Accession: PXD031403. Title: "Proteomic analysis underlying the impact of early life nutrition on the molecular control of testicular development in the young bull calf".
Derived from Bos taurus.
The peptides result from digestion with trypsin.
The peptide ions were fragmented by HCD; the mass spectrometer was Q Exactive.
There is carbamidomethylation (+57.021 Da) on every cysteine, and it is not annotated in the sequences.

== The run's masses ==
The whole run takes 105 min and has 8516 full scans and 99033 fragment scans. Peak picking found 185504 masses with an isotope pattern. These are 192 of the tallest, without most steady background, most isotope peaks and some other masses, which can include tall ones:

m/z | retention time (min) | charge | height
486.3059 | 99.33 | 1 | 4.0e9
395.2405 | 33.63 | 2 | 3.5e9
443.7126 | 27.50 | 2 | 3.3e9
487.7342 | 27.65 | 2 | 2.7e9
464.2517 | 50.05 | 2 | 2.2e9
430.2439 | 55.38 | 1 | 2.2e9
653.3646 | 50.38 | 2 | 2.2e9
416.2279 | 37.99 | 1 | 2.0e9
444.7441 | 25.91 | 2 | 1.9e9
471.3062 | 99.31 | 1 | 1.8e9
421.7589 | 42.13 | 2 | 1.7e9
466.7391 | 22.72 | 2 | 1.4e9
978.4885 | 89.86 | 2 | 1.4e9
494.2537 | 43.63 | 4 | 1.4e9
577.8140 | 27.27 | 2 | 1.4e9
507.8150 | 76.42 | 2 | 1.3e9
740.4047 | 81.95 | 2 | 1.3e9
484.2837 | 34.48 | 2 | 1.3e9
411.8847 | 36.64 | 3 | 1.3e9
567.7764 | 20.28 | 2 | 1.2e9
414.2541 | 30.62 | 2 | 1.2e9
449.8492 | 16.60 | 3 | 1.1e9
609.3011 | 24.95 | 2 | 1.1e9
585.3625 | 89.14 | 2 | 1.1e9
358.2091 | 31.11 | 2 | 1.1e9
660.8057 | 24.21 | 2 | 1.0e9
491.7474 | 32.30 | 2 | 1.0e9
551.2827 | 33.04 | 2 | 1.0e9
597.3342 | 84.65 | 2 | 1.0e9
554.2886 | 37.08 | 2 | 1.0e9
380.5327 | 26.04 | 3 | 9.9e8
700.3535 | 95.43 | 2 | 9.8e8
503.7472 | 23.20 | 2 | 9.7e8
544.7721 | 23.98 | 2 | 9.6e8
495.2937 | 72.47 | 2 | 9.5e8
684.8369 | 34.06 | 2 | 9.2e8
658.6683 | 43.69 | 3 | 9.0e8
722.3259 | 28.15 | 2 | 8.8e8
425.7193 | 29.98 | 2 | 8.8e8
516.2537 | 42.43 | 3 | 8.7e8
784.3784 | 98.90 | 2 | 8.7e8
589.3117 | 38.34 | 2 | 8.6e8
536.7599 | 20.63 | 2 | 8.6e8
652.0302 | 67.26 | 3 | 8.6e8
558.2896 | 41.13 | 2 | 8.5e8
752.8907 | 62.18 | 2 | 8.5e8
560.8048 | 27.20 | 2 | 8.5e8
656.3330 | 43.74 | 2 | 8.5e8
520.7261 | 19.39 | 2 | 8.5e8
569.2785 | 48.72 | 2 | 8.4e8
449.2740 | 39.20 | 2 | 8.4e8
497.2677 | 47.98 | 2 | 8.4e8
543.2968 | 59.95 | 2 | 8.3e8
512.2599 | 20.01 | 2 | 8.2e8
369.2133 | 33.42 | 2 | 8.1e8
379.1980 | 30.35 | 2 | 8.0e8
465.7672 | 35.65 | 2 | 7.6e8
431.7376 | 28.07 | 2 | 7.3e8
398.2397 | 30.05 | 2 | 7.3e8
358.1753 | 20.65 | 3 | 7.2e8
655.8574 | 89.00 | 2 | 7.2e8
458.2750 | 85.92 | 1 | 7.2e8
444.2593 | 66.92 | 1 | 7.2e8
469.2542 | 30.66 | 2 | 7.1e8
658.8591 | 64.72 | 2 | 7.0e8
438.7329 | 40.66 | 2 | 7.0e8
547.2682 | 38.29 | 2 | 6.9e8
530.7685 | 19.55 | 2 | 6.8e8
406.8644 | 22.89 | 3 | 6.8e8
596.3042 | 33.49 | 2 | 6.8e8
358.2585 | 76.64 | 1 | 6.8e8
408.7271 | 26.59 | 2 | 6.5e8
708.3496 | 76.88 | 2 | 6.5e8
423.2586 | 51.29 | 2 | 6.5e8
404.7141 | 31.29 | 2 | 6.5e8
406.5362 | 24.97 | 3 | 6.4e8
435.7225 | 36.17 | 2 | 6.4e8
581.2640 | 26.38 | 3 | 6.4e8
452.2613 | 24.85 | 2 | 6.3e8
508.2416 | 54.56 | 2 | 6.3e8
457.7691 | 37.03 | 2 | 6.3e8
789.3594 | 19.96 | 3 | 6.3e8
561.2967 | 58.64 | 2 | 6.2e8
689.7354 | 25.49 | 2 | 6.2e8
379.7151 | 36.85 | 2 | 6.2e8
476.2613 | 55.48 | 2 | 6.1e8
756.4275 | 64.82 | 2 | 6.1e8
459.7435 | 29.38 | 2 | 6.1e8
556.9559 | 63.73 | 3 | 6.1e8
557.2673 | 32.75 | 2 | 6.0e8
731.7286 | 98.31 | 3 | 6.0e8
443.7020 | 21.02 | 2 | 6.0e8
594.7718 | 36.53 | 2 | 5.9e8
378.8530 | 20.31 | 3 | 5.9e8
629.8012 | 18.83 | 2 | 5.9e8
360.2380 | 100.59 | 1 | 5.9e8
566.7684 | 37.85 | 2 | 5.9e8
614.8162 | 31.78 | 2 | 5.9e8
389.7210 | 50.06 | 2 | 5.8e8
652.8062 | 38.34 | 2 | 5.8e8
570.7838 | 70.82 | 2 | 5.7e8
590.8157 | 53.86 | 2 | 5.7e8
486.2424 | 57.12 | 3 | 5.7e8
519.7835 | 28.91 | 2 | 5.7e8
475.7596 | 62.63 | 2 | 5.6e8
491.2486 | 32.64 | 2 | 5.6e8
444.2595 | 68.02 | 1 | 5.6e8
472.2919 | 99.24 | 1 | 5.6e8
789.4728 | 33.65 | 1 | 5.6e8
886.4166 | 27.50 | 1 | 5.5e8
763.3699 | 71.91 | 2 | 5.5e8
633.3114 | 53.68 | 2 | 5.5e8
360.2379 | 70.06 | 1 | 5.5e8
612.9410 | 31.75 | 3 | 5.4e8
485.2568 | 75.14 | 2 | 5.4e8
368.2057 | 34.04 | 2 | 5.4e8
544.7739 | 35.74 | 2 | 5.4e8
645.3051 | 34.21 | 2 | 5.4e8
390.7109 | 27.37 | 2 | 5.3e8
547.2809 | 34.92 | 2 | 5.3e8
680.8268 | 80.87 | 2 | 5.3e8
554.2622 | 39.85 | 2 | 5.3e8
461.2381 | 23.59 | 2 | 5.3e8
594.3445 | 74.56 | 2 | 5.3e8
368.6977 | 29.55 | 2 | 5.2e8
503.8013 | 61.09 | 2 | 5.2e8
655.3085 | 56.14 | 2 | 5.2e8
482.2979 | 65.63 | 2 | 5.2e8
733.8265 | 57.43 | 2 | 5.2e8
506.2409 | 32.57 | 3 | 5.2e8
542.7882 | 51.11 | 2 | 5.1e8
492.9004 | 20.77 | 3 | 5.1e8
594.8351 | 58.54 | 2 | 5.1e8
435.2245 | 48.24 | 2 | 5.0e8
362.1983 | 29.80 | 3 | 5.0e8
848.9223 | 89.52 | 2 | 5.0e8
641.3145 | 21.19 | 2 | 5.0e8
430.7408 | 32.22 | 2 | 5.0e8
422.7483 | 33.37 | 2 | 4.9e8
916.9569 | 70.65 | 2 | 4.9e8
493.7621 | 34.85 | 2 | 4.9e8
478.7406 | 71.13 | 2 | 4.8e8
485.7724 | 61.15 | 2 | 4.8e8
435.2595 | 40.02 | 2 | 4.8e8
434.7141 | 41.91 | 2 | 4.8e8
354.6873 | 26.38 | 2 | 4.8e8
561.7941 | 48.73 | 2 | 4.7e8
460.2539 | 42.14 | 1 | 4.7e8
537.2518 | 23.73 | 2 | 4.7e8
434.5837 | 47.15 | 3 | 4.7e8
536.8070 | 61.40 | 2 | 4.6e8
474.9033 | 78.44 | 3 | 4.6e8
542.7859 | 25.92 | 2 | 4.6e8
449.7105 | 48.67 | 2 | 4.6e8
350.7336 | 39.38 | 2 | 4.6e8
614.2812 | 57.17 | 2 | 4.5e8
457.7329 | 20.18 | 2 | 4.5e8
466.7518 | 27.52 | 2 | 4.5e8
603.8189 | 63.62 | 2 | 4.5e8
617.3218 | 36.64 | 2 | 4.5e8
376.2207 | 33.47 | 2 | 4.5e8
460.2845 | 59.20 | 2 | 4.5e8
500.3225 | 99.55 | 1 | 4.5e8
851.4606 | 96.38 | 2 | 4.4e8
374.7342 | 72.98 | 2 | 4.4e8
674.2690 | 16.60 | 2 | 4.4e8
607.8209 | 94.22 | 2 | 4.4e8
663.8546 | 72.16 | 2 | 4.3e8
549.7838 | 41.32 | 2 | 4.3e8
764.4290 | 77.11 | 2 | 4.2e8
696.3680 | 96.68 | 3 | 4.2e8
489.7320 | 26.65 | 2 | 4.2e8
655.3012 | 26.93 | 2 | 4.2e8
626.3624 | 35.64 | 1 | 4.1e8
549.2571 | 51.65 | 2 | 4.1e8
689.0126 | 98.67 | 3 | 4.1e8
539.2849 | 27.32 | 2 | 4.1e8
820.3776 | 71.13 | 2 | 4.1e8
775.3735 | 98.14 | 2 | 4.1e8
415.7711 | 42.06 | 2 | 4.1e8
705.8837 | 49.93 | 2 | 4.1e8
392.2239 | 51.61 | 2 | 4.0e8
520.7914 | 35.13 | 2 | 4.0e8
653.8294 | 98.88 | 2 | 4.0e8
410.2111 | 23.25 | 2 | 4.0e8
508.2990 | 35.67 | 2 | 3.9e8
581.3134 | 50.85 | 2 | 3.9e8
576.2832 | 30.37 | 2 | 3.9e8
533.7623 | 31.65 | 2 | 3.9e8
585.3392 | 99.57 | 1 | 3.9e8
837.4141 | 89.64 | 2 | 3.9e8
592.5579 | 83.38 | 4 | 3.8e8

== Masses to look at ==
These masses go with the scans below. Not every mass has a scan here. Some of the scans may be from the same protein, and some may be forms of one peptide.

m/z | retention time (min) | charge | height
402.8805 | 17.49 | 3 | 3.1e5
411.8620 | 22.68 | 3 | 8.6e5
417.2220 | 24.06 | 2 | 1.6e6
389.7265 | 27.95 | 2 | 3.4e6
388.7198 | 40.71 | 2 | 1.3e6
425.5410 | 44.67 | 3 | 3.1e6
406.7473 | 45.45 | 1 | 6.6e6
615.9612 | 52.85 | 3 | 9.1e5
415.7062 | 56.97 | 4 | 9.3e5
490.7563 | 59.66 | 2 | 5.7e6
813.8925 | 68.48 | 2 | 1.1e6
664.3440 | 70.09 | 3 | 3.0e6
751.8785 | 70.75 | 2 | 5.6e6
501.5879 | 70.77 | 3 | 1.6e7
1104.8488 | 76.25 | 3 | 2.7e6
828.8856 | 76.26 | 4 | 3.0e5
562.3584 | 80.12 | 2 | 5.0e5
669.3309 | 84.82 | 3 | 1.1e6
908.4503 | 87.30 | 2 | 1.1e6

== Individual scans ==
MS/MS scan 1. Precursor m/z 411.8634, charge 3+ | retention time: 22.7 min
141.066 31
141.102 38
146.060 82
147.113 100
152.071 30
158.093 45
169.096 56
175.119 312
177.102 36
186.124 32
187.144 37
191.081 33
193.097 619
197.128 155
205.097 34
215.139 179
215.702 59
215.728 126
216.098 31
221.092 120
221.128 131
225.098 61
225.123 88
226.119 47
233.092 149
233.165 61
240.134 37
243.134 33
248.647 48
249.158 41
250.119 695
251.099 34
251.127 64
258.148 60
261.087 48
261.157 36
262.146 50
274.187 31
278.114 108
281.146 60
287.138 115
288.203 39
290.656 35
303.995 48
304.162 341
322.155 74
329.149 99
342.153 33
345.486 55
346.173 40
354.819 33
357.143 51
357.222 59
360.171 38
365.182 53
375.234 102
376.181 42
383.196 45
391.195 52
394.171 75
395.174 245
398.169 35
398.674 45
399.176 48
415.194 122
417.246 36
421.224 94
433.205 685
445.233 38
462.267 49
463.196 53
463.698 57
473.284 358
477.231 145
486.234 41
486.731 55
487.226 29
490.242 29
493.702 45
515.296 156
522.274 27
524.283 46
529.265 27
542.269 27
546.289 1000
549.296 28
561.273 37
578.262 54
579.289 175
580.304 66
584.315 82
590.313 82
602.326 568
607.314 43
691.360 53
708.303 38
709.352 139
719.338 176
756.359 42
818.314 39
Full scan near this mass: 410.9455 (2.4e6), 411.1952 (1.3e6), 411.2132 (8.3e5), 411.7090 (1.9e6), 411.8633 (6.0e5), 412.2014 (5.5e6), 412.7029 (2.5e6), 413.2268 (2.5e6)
Peptide: KYDYDSSTVR
Estimated confidence: strong
From: Protein Niban 2 (NIBAN2, A0AAA9RW37)
Ion assignments: {"175.119": "y1", "375.234": "y3", "357.222": "y3-18", "463.698": "y8-17(2+) isotope", "463.196": "y8-17(2+)", "462.267": "y4", "158.093": "y1-17", "274.187": "y2", "549.296": "y5"}

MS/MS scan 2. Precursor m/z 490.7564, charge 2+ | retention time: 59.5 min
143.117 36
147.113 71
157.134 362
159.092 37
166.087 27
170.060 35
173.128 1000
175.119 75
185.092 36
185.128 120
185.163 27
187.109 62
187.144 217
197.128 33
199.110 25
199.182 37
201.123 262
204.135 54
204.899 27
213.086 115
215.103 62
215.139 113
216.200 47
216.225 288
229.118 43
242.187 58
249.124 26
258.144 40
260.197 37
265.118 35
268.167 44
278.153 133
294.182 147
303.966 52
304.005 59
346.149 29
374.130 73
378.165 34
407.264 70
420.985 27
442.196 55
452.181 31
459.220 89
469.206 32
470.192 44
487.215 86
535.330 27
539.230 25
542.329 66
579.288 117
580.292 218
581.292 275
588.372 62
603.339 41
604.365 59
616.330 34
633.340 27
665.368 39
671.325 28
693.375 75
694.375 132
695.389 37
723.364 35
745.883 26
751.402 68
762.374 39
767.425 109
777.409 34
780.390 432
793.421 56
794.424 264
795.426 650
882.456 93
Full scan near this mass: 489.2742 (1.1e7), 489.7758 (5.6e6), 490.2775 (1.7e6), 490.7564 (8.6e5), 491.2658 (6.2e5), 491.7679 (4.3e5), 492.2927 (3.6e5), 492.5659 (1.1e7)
Peptide: SLGSNDLKF
Estimated confidence: very strong
From: 3-hydroxyisobutyryl-CoA hydrolase, mitochondrial (HIBCH, Q2HJ73)
Ion assignments: {"173.128": "a2", "780.390": "y7", "201.123": "b2", "294.182": "y2", "459.220": "b5", "374.130": "int(GSND)", "407.264": "y3", "442.196": "b5-17", "258.144": "b3", "762.374": "y7-18", "723.364": "y6", "166.087": "y1"}
Likely also present: VDYLSSLGK [z=2] - y1 147.113, y2 204.135, b2 215.103, b3 378.165, y6 604.365, y7 767.425, y8 882.456

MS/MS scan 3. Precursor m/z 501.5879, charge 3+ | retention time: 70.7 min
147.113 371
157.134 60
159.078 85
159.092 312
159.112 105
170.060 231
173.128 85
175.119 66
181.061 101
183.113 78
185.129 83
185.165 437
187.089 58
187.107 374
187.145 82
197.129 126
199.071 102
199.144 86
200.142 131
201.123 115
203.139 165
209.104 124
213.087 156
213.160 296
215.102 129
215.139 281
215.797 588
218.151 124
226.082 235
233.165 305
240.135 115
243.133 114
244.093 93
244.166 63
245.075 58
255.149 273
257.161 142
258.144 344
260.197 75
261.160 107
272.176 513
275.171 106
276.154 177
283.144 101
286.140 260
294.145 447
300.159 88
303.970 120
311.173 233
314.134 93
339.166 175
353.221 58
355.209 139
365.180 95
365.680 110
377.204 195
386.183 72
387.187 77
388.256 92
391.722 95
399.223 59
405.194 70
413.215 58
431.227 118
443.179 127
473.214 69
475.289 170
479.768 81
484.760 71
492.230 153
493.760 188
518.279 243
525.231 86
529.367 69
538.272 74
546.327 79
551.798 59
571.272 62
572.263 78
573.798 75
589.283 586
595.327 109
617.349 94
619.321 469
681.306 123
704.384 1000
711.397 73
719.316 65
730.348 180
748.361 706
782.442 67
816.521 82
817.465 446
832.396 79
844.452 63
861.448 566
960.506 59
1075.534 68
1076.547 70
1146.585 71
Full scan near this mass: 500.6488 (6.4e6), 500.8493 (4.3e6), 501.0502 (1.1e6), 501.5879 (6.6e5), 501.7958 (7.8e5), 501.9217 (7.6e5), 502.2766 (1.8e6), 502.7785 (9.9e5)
Peptide: ENIADVLETYHAK
Estimated confidence: very strong
From: 3-hydroxyisobutyryl-CoA hydrolase, mitochondrial (HIBCH, Q2HJ73)
Ion assignments: {"748.361": "y6", "861.448": "y7", "619.321": "y5", "147.113": "y1", "286.140": "int(ADV)", "518.279": "y4", "226.082": "b2-18", "730.348": "y6-18", "339.166": "b3-18", "355.209": "y3", "200.142": "y2-18", "218.151": "y2", "431.227": "y7(2+)", "201.123": "y2-17", "365.680": "y6-18(2+)", "244.093": "b2", "525.231": "b5-18", "573.798": "y10(2+)", "538.272": "y9(2+)", "1146.585": "y10", "1076.547": "y9 isotope", "473.214": "int(TYHA)", "1075.534": "y9", "960.506": "y8", "399.223": "int(IADV)"}

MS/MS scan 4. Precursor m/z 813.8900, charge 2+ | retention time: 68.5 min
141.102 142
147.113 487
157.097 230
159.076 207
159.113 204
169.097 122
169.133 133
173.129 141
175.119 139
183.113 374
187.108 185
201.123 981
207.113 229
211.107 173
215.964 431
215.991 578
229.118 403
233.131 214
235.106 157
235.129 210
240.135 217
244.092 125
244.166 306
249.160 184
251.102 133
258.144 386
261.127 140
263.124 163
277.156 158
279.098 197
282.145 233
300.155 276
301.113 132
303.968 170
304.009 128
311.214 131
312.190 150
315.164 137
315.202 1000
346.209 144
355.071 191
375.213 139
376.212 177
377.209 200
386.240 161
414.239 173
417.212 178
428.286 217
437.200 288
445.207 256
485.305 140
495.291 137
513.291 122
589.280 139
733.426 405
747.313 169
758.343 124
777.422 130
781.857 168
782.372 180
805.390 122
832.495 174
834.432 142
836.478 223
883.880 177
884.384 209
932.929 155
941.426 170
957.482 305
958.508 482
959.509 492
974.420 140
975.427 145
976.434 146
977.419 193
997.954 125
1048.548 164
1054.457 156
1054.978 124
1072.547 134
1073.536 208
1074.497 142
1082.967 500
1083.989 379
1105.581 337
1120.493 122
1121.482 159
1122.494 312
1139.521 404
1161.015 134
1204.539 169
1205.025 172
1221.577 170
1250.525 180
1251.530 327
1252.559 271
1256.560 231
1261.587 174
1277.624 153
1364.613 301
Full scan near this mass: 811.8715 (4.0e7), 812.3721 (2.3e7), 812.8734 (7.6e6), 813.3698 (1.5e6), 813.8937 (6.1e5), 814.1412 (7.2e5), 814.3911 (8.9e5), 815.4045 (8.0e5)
Peptide: SAESM[+15.9949]SDAVSAFLPAK
Estimated confidence: strong
From: GRB2 associated binding protein 2 (GAB2, A0A3Q1M864)
Ion assignments: {"315.202": "y3", "201.123": "y2-17", "147.113": "y1", "733.426": "y7", "1105.581": "y11", "428.286": "y4", "159.076": "b2", "832.495": "y8"}

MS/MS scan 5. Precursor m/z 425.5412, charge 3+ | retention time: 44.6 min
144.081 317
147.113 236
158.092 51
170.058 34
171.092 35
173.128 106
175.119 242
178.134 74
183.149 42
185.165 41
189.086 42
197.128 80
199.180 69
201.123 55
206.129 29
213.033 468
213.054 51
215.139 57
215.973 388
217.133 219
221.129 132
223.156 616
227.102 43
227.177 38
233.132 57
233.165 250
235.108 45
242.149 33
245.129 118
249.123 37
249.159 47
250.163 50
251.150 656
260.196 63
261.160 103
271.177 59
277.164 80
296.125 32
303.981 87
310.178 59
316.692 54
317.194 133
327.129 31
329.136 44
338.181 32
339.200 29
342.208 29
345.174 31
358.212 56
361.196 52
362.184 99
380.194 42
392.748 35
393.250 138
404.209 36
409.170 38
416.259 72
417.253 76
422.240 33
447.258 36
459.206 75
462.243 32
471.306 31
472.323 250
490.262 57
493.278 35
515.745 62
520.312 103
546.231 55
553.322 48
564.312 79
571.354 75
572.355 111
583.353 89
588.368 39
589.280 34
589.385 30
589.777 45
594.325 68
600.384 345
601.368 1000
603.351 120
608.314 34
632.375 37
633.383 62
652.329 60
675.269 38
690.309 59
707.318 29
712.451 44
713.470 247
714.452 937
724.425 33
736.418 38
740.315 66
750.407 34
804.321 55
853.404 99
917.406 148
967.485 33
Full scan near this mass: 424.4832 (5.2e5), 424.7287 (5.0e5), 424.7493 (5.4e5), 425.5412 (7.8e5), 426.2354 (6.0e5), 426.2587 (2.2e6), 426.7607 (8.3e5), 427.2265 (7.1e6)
Peptide: PFILEEHM[+15.9949]DK
Estimated confidence: strong
From: 3-hydroxyisobutyryl-CoA hydrolase, mitochondrial (HIBCH, Q2HJ73)
Ion assignments: {"147.113": "y1", "217.133": "a2", "917.406": "y7", "245.129": "b2", "853.404": "y7-64", "459.206": "y7(2+)", "740.315": "y6-64", "515.745": "y8(2+)", "358.212": "b3", "546.231": "y4", "804.321": "y6", "589.777": "y9(2+) isotope", "329.136": "y5-18(2+)", "675.269": "y5", "409.170": "y3", "404.209": "p-64(3+)", "589.280": "y9(2+)", "345.174": "y3-64"}

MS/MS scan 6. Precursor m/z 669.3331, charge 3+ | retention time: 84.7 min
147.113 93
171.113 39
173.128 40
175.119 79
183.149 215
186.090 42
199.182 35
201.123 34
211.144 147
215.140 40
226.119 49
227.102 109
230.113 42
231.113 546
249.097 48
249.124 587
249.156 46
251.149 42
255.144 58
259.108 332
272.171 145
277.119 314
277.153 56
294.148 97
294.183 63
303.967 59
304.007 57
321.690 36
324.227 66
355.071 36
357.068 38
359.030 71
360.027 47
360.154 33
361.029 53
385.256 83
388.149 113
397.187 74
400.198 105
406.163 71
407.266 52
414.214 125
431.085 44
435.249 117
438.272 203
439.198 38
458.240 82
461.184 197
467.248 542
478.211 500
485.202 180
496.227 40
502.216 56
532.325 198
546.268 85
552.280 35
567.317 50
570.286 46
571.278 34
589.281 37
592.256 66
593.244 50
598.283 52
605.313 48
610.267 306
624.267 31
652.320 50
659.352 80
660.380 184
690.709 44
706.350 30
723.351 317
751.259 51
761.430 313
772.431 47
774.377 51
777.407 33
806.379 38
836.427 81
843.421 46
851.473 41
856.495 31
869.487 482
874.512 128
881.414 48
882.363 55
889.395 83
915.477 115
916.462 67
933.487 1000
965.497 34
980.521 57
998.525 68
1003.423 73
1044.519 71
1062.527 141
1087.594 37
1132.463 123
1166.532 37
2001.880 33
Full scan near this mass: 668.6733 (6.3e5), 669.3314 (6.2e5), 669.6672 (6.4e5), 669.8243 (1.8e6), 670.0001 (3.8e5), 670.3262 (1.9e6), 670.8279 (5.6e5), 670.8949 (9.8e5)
Peptide: VYHPDYNNELTQFLPR
Estimated confidence: strong
From: PDZ domain-containing protein 11 (PDZD11, Q32LE7)
Ion assignments: {"761.430": "y6", "532.325": "y4", "660.380": "y5", "272.171": "y2", "874.512": "y7", "1132.463": "b9", "400.198": "b3", "385.256": "y3", "175.119": "y1", "1003.423": "b8", "255.144": "y2-17", "502.216": "b8(2+)", "856.495": "y7-18"}

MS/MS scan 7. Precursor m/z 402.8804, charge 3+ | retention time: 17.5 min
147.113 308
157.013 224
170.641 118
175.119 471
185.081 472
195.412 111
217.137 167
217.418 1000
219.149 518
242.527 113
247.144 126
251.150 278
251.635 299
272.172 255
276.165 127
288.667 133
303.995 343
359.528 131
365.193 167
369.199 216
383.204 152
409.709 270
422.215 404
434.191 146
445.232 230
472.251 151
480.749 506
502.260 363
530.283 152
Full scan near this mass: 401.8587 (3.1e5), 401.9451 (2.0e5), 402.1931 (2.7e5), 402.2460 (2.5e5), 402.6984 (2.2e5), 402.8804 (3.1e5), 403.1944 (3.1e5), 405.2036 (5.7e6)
Peptide: FVAAGHGKYEK
Estimated confidence: very strong
From: Lymphocyte-specific protein 1 (LSP1, Q0P5E0)
Ion assignments: {"219.149": "a2", "480.749": "y9(2+)", "147.113": "y1", "409.709": "y7(2+)", "445.232": "y8(2+)", "530.283": "y10(2+)", "247.144": "b2"}

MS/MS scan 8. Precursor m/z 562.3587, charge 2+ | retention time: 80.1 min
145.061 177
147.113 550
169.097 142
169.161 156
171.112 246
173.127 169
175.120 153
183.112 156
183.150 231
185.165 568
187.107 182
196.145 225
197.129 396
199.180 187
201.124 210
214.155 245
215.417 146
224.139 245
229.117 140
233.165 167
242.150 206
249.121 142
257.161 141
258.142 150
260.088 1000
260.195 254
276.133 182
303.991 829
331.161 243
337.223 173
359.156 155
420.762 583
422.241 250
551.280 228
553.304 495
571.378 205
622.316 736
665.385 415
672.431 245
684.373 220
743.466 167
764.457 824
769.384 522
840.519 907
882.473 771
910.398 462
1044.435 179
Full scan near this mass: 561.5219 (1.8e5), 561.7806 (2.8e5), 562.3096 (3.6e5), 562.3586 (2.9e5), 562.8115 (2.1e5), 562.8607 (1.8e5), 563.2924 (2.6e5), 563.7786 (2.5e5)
Peptide: IGLPATPLLTK
Estimated confidence: very strong
From: Ataxin 1 (ATXN1, A0A3Q1M331)
Ion assignments: {"840.519": "y8", "420.762": "y8(2+)", "147.113": "y1", "171.112": "b2", "672.431": "y6", "571.378": "y5", "743.466": "y7"}
Likely also present: QLLFAEFQK [z=2] - b2 242.150, y3 422.241, y4 551.280, y5 622.316, y6 769.384, y7 882.473

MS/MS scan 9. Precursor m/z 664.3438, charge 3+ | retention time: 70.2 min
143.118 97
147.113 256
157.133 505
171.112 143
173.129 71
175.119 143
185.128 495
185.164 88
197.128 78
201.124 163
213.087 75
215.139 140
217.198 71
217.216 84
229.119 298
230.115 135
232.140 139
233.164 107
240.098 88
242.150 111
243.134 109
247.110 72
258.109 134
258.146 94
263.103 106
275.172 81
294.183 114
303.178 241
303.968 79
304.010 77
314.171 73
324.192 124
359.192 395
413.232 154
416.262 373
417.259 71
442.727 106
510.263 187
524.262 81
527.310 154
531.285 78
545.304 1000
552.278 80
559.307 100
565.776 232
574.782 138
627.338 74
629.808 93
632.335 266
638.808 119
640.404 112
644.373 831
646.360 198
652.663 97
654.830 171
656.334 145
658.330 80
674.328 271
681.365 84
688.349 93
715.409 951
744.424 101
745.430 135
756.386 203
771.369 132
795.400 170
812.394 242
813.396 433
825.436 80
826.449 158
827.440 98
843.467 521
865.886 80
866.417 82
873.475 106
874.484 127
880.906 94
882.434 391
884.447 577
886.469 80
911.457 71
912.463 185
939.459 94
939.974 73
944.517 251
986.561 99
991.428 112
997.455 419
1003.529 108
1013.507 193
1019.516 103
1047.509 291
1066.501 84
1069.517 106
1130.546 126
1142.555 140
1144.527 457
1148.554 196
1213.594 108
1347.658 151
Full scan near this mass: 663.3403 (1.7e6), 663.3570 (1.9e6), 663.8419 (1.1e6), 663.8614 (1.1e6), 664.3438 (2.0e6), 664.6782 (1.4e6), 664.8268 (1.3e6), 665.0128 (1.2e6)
Peptide: IDERLEQYTQAVEIAGR
Estimated confidence: very strong
From: Lymphocyte-specific protein 1 (LSP1, Q0P5E0)
Ion assignments: {"545.304": "y5", "715.409": "y7", "644.373": "y6", "884.447": "b7", "843.467": "y8", "157.133": "int(IA-28)", "185.128": "int(IA)", "416.262": "y4", "229.119": "b2", "1047.509": "b8", "674.328": "b11(2+)", "944.517": "y9", "303.178": "y3", "565.776": "b9-18(2+)", "756.386": "b6", "1148.554": "b9", "201.124": "a2", "826.449": "y8-17", "413.232": "y8-18(2+)", "1347.658": "b11", "171.112": "int(AV)", "175.119": "y1", "215.139": "int(LE-28)", "232.140": "y2", "574.782": "b9(2+)", "230.115": "int(TQ)", "258.109": "int(EQ)", "1130.546": "b9-18", "638.808": "b10(2+)", "242.150": "int(IAG)", "243.134": "int(LE)", "442.727": "b7(2+)", "1019.516": "a8", "143.118": "int(AV-28)", "939.459": "y16(2+)", "629.808": "b10-18(2+)", "240.098": "int(EQ-18)", "524.262": "b8(2+)", "627.338": "b5", "314.171": "b5(2+)"}

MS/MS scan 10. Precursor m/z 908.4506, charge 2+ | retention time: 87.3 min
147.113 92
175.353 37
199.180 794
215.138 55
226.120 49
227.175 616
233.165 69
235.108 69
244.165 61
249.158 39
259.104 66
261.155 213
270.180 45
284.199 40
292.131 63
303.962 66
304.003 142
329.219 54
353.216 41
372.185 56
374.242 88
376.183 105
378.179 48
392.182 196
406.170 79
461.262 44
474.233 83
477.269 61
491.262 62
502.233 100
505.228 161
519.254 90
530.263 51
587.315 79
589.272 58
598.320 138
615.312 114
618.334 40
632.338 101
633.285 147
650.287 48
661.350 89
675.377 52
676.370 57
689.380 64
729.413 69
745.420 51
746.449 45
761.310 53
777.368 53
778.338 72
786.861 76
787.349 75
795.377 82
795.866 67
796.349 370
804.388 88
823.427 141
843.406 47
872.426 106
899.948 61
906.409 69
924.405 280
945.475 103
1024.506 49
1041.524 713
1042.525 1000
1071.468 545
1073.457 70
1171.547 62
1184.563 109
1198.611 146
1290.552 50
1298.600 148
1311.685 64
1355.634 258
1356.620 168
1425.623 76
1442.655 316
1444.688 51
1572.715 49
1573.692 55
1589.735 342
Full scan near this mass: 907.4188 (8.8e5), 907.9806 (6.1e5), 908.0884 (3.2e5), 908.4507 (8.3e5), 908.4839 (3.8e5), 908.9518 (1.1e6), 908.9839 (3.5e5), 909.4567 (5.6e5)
Peptide: IIFSGNLFQYQEDNK
Estimated confidence: very strong
From: Protein Niban 2 (NIBAN2, A0AAA9RW37)
Ion assignments: {"199.180": "a2", "227.175": "b2", "1071.468": "y8", "796.349": "y6", "1589.735": "y13", "1442.655": "y12", "924.405": "y7", "1355.634": "y11", "261.155": "y2", "505.228": "y4", "1298.600": "y10", "633.285": "y5", "615.312": "b6-17", "1184.563": "y9", "376.183": "y3", "632.338": "b6", "147.113": "y1", "374.242": "b3", "795.377": "y13(2+)", "406.170": "int(FSGN)", "786.861": "y13-17(2+)", "1425.623": "y12-17", "778.338": "y6-18", "235.108": "int(FS)", "906.409": "y7-18", "259.104": "int(SGN)", "1311.685": "b11", "292.131": "int(QY)", "899.948": "p-17(2+)", "372.185": "int(SGNL)", "745.420": "b7", "1572.715": "y13-17", "843.406": "y14-17(2+)"}

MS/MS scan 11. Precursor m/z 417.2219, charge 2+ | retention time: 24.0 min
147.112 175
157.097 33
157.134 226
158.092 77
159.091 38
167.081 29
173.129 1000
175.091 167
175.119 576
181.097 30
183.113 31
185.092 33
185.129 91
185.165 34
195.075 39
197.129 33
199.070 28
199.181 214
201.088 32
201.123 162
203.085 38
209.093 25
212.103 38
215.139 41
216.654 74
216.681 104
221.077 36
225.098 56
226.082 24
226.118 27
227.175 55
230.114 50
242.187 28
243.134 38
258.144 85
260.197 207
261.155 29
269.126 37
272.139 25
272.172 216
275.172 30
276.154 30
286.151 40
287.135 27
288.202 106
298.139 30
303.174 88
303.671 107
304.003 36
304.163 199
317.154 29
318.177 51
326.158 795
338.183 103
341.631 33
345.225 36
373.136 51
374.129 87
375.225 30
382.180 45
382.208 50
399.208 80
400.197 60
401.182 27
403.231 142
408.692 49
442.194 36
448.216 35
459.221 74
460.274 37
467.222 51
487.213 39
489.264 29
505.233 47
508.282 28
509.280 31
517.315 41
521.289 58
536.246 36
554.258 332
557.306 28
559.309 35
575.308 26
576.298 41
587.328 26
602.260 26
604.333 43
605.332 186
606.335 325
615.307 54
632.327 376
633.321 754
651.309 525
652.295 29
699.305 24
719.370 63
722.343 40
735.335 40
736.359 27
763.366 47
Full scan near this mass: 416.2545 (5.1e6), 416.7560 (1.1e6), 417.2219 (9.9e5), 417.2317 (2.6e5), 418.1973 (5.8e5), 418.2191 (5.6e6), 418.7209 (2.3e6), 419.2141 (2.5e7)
Compared with scan 2, the neutral mass is about 147.07 Da lighter. The peaks in common include scan 2's b2, b3 and b5. Moved by the same mass: scan 2's y2 to 147.112 (y1 here), y3 to 260.197 (y2 here), y6 to 576.298 (y5 here), y7 to 633.321 (y6 here).
Peptide: SLGSNDLK
Estimated confidence: very strong
From: 3-hydroxyisobutyryl-CoA hydrolase, mitochondrial (HIBCH, Q2HJ73)
Ion assignments: {"173.129": "a2", "633.321": "y6", "260.197": "y2", "147.112": "y1", "201.123": "b2", "374.129": "int(GSND)", "258.144": "b3", "459.221": "b5", "615.307": "y6-18", "576.298": "y5", "442.194": "b5-17", "183.113": "b2-18", "375.225": "y3", "489.264": "y4", "242.187": "y2-18"}

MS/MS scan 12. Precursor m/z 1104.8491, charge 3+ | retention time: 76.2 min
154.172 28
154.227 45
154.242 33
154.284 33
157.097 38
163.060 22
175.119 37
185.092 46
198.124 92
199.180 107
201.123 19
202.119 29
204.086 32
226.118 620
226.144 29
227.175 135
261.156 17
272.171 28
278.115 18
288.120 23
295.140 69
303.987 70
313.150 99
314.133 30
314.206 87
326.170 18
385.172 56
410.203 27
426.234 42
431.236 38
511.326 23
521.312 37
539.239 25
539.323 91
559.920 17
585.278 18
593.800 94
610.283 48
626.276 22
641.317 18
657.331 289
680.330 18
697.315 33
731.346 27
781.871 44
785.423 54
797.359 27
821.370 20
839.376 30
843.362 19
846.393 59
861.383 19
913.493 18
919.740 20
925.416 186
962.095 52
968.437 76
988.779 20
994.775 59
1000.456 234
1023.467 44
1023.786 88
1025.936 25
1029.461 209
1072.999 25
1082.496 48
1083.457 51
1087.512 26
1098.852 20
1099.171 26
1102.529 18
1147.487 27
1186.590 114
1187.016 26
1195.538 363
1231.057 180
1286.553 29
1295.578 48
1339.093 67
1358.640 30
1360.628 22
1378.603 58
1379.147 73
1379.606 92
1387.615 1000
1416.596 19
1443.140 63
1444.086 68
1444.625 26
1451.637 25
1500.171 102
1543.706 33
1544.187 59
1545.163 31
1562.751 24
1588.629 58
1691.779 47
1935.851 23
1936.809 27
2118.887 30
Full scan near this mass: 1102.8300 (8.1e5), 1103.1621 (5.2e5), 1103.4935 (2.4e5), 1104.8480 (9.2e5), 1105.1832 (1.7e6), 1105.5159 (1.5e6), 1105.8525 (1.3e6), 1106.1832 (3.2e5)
Peptide: LLSPQPSEAPELDEDEGFGDWSQKPEQQR
Estimated confidence: very strong
From: Lymphocyte-specific protein 1 (LSP1, Q0P5E0)
Ion assignments: {"1387.615": "y24(2+)", "226.118": "int(PQ)", "1195.538": "y20(2+)", "657.331": "y5", "1000.456": "y26(3+)", "1029.461": "y27(3+)", "1231.057": "y21(2+)", "227.175": "b2", "1186.590": "y9", "199.180": "a2", "1500.171": "y26(2+)", "313.150": "int(SPQ)", "593.800": "y9(2+)", "198.124": "int(PQ-28)", "539.323": "b5", "314.206": "b3", "968.437": "y16(2+)", "295.140": "int(SPQ-18)", "1339.093": "y23(2+)", "1443.140": "y25-17(2+)", "846.393": "y14(2+)", "1378.603": "y24-18(2+)", "385.172": "int(PSEA)", "785.423": "y6", "1295.578": "y22(2+)", "610.283": "int(PQPSEA)", "1082.496": "y18(2+)", "1691.779": "y14", "185.092": "int(SP)", "781.871": "y13(2+)", "426.234": "int(LSPQ)", "157.097": "int(SP-28)", "431.236": "y3", "521.312": "b5-18", "175.119": "y1", "1543.706": "y27(2+)", "314.133": "int(PSE)", "1358.640": "y11", "1286.553": "y22-18(2+)", "410.203": "int(SPQP)", "1187.016": "y20-17(2+)", "1099.171": "p-17(3+)", "1451.637": "y25(2+)", "1025.936": "y17(2+)", "1562.751": "y13", "288.120": "int(SEA)", "1935.851": "y16", "511.326": "a5", "1098.852": "p-18(3+)", "201.123": "int(LS)", "913.493": "y7", "585.278": "y9-17(2+)"}

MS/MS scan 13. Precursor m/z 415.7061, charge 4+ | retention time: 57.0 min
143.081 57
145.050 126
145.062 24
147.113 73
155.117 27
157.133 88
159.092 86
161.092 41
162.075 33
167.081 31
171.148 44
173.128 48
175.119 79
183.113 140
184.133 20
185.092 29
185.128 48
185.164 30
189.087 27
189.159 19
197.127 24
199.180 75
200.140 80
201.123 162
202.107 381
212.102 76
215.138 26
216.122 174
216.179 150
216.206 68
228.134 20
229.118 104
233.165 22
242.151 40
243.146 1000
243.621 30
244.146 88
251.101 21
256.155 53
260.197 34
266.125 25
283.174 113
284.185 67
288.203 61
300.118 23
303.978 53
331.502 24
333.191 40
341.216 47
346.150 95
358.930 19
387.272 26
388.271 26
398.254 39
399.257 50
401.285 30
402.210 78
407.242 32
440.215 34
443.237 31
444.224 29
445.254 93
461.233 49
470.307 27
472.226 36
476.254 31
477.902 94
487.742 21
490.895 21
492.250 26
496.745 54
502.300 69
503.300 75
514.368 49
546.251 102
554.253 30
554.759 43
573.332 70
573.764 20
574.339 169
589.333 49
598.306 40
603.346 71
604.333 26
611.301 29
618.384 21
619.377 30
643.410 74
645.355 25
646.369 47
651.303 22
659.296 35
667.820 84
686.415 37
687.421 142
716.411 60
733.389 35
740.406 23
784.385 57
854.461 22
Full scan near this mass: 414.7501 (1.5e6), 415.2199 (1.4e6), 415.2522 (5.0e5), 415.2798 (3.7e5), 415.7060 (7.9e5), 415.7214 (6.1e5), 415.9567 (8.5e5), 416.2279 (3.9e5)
Peptide: LDPNLDAHWHQWK
Estimated confidence: strong
From: Procathepsin L (CTSL, P25975) (or a close relative)
Ion assignments: {"201.123": "a2", "229.118": "b2", "477.902": "y11(3+)", "159.092": "Imm-W", "667.820": "y10(2+)", "147.113": "y1", "784.385": "y5", "496.745": "y7(2+)", "461.233": "y6(2+)", "333.191": "y2", "598.306": "y4", "440.215": "b4", "443.237": "y3-18", "554.253": "y8(2+)", "444.224": "y3-17", "331.502": "y7(3+)", "651.303": "b6-17"}
Likely also present: AALADVLR [z=2] - b2 143.081, y1 175.119, y2 288.203, y3 387.272, y4 502.300, y5 573.332, y6 686.415

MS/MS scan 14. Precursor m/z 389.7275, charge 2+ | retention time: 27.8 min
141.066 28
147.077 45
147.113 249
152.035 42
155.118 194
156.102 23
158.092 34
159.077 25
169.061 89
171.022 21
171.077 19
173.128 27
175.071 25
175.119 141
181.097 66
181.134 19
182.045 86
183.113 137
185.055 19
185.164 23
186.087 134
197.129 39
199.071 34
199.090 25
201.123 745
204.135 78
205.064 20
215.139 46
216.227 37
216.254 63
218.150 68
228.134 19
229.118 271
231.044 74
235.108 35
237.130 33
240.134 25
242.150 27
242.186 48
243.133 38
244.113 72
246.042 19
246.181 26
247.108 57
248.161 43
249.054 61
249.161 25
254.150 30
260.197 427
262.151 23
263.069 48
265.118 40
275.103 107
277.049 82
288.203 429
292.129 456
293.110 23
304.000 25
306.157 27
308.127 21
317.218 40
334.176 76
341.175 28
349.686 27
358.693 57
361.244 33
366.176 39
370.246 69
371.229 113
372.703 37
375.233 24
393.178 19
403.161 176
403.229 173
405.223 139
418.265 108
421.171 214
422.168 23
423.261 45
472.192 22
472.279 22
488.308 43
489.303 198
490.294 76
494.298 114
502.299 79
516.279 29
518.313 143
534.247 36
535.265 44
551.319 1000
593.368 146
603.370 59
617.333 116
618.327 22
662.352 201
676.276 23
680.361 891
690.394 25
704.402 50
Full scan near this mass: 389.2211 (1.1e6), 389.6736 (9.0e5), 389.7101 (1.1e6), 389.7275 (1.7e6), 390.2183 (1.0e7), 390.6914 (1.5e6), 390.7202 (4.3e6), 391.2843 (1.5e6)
Peptide: GQVAYIK
Estimated confidence: strong
From: Adaptin ear-binding coat-associated protein 2 (NECAP2, Q5E9Q4)
Ion assignments: {"260.197": "y2", "147.113": "y1", "593.368": "y5", "186.087": "b2", "494.298": "y4", "169.061": "b2-17", "704.402": "y6-17", "242.186": "y2-18", "423.261": "y3", "158.092": "a2"}

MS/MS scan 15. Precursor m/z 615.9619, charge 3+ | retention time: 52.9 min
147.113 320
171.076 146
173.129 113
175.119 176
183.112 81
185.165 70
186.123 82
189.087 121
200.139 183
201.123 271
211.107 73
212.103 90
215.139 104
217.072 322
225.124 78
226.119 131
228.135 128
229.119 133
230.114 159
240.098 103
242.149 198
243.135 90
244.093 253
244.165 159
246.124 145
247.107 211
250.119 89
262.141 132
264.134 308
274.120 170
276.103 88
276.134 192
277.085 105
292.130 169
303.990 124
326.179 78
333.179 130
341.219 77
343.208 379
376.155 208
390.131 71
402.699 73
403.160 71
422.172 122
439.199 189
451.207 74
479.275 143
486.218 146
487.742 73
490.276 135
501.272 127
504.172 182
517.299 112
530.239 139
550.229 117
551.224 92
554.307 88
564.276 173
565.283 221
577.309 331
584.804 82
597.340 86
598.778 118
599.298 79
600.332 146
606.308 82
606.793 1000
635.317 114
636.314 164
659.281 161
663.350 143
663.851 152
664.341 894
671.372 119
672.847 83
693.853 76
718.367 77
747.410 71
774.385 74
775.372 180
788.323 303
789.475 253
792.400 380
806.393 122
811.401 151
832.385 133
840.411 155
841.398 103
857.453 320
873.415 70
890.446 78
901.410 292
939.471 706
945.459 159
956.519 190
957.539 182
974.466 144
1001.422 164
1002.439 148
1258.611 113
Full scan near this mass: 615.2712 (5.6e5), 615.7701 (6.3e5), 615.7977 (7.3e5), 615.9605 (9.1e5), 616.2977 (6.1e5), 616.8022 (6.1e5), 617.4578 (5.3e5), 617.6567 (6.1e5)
Peptide: TDQDKPFILEEHMDK
Estimated confidence: strong
From: 3-hydroxyisobutyryl-CoA hydrolase, mitochondrial (HIBCH, Q2HJ73)
Ion assignments: {"147.113": "y1", "788.323": "y6", "901.410": "y7", "376.155": "y3-17", "659.281": "y5", "945.459": "b8", "530.239": "y4", "832.385": "b7", "262.141": "y2", "806.393": "y13-18(2+)", "189.087": "a2", "1258.611": "y10", "693.853": "y11(2+)", "451.207": "y7(2+)"}

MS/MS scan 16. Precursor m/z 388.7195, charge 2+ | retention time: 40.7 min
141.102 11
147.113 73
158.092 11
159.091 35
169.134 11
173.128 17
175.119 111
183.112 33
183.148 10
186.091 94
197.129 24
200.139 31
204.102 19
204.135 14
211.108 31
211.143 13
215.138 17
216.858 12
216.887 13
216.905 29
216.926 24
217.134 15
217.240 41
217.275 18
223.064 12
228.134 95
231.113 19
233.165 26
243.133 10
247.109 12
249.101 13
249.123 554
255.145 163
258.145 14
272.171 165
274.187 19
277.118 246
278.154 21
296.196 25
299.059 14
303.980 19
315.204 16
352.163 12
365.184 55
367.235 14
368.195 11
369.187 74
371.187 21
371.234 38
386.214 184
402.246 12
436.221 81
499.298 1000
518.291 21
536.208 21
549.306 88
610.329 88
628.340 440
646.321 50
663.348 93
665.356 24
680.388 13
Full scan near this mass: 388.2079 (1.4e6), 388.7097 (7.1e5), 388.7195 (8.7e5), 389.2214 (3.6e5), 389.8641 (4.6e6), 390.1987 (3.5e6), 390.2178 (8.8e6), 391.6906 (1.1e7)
Peptide: LNIASMK
Estimated confidence: strong
From: Adaptin ear-binding coat-associated protein 2 (NECAP2, Q5E9Q4)
Ion assignments: {"228.134": "b2", "663.348": "y6", "549.306": "y5", "436.221": "y4", "147.113": "y1", "365.184": "y3", "646.321": "y6-17", "200.139": "a2", "211.108": "b2-17", "278.154": "y2"}

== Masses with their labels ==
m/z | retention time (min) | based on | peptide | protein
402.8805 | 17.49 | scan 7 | FVAAGHGKYEK | LSP1
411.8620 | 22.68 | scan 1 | KYDYDSSTVR | NIBAN2
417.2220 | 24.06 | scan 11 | SLGSNDLK | HIBCH
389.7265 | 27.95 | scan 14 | GQVAYIK | NECAP2
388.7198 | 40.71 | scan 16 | LNIASMK | NECAP2
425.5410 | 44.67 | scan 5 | PFILEEHM[+15.9949]DK | HIBCH
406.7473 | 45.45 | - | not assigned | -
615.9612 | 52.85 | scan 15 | TDQDKPFILEEHMDK | HIBCH
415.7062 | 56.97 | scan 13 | LDPNLDAHWHQWK | CTSL (or a close relative)
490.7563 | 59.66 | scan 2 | SLGSNDLKF | HIBCH
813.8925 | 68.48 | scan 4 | SAESM[+15.9949]SDAVSAFLPAK | GAB2
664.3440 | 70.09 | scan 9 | IDERLEQYTQAVEIAGR | LSP1
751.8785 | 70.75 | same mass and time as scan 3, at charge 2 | ENIADVLETYHAK | HIBCH
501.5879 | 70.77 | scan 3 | ENIADVLETYHAK | HIBCH
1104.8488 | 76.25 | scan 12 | LLSPQPSEAPELDEDEGFGDWSQKPEQQR | LSP1
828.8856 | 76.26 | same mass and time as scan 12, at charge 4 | LLSPQPSEAPELDEDEGFGDWSQKPEQQR | LSP1
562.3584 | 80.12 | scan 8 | IGLPATPLLTK | ATXN1
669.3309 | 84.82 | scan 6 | VYHPDYNNELTQFLPR | PDZD11
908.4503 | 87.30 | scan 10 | IIFSGNLFQYQEDNK | NIBAN2

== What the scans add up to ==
- Scans 1 and 10: 2 peptides of Protein Niban 2 (NIBAN2, A0AAA9RW37). These scans cover residues 209-223 and 619-628 of its 885 residues.
- Scans 2, 3, 5, 11 and 15: 5 peptides of 3-hydroxyisobutyryl-CoA hydrolase, mitochondrial (HIBCH, Q2HJ73). These scans cover residues 238-250, 253-267 and 378-386 of its 386 residues.
- Scans 7, 9 and 12: 3 peptides of Lymphocyte-specific protein 1 (LSP1, Q0P5E0). These scans cover residues 69-97, 251-267 and 344-354 of its 363 residues.
- Scans 14 and 16: 2 peptides of Adaptin ear-binding coat-associated protein 2 (NECAP2, Q5E9Q4). These scans cover residues 52-58 and 160-166 of its 266 residues.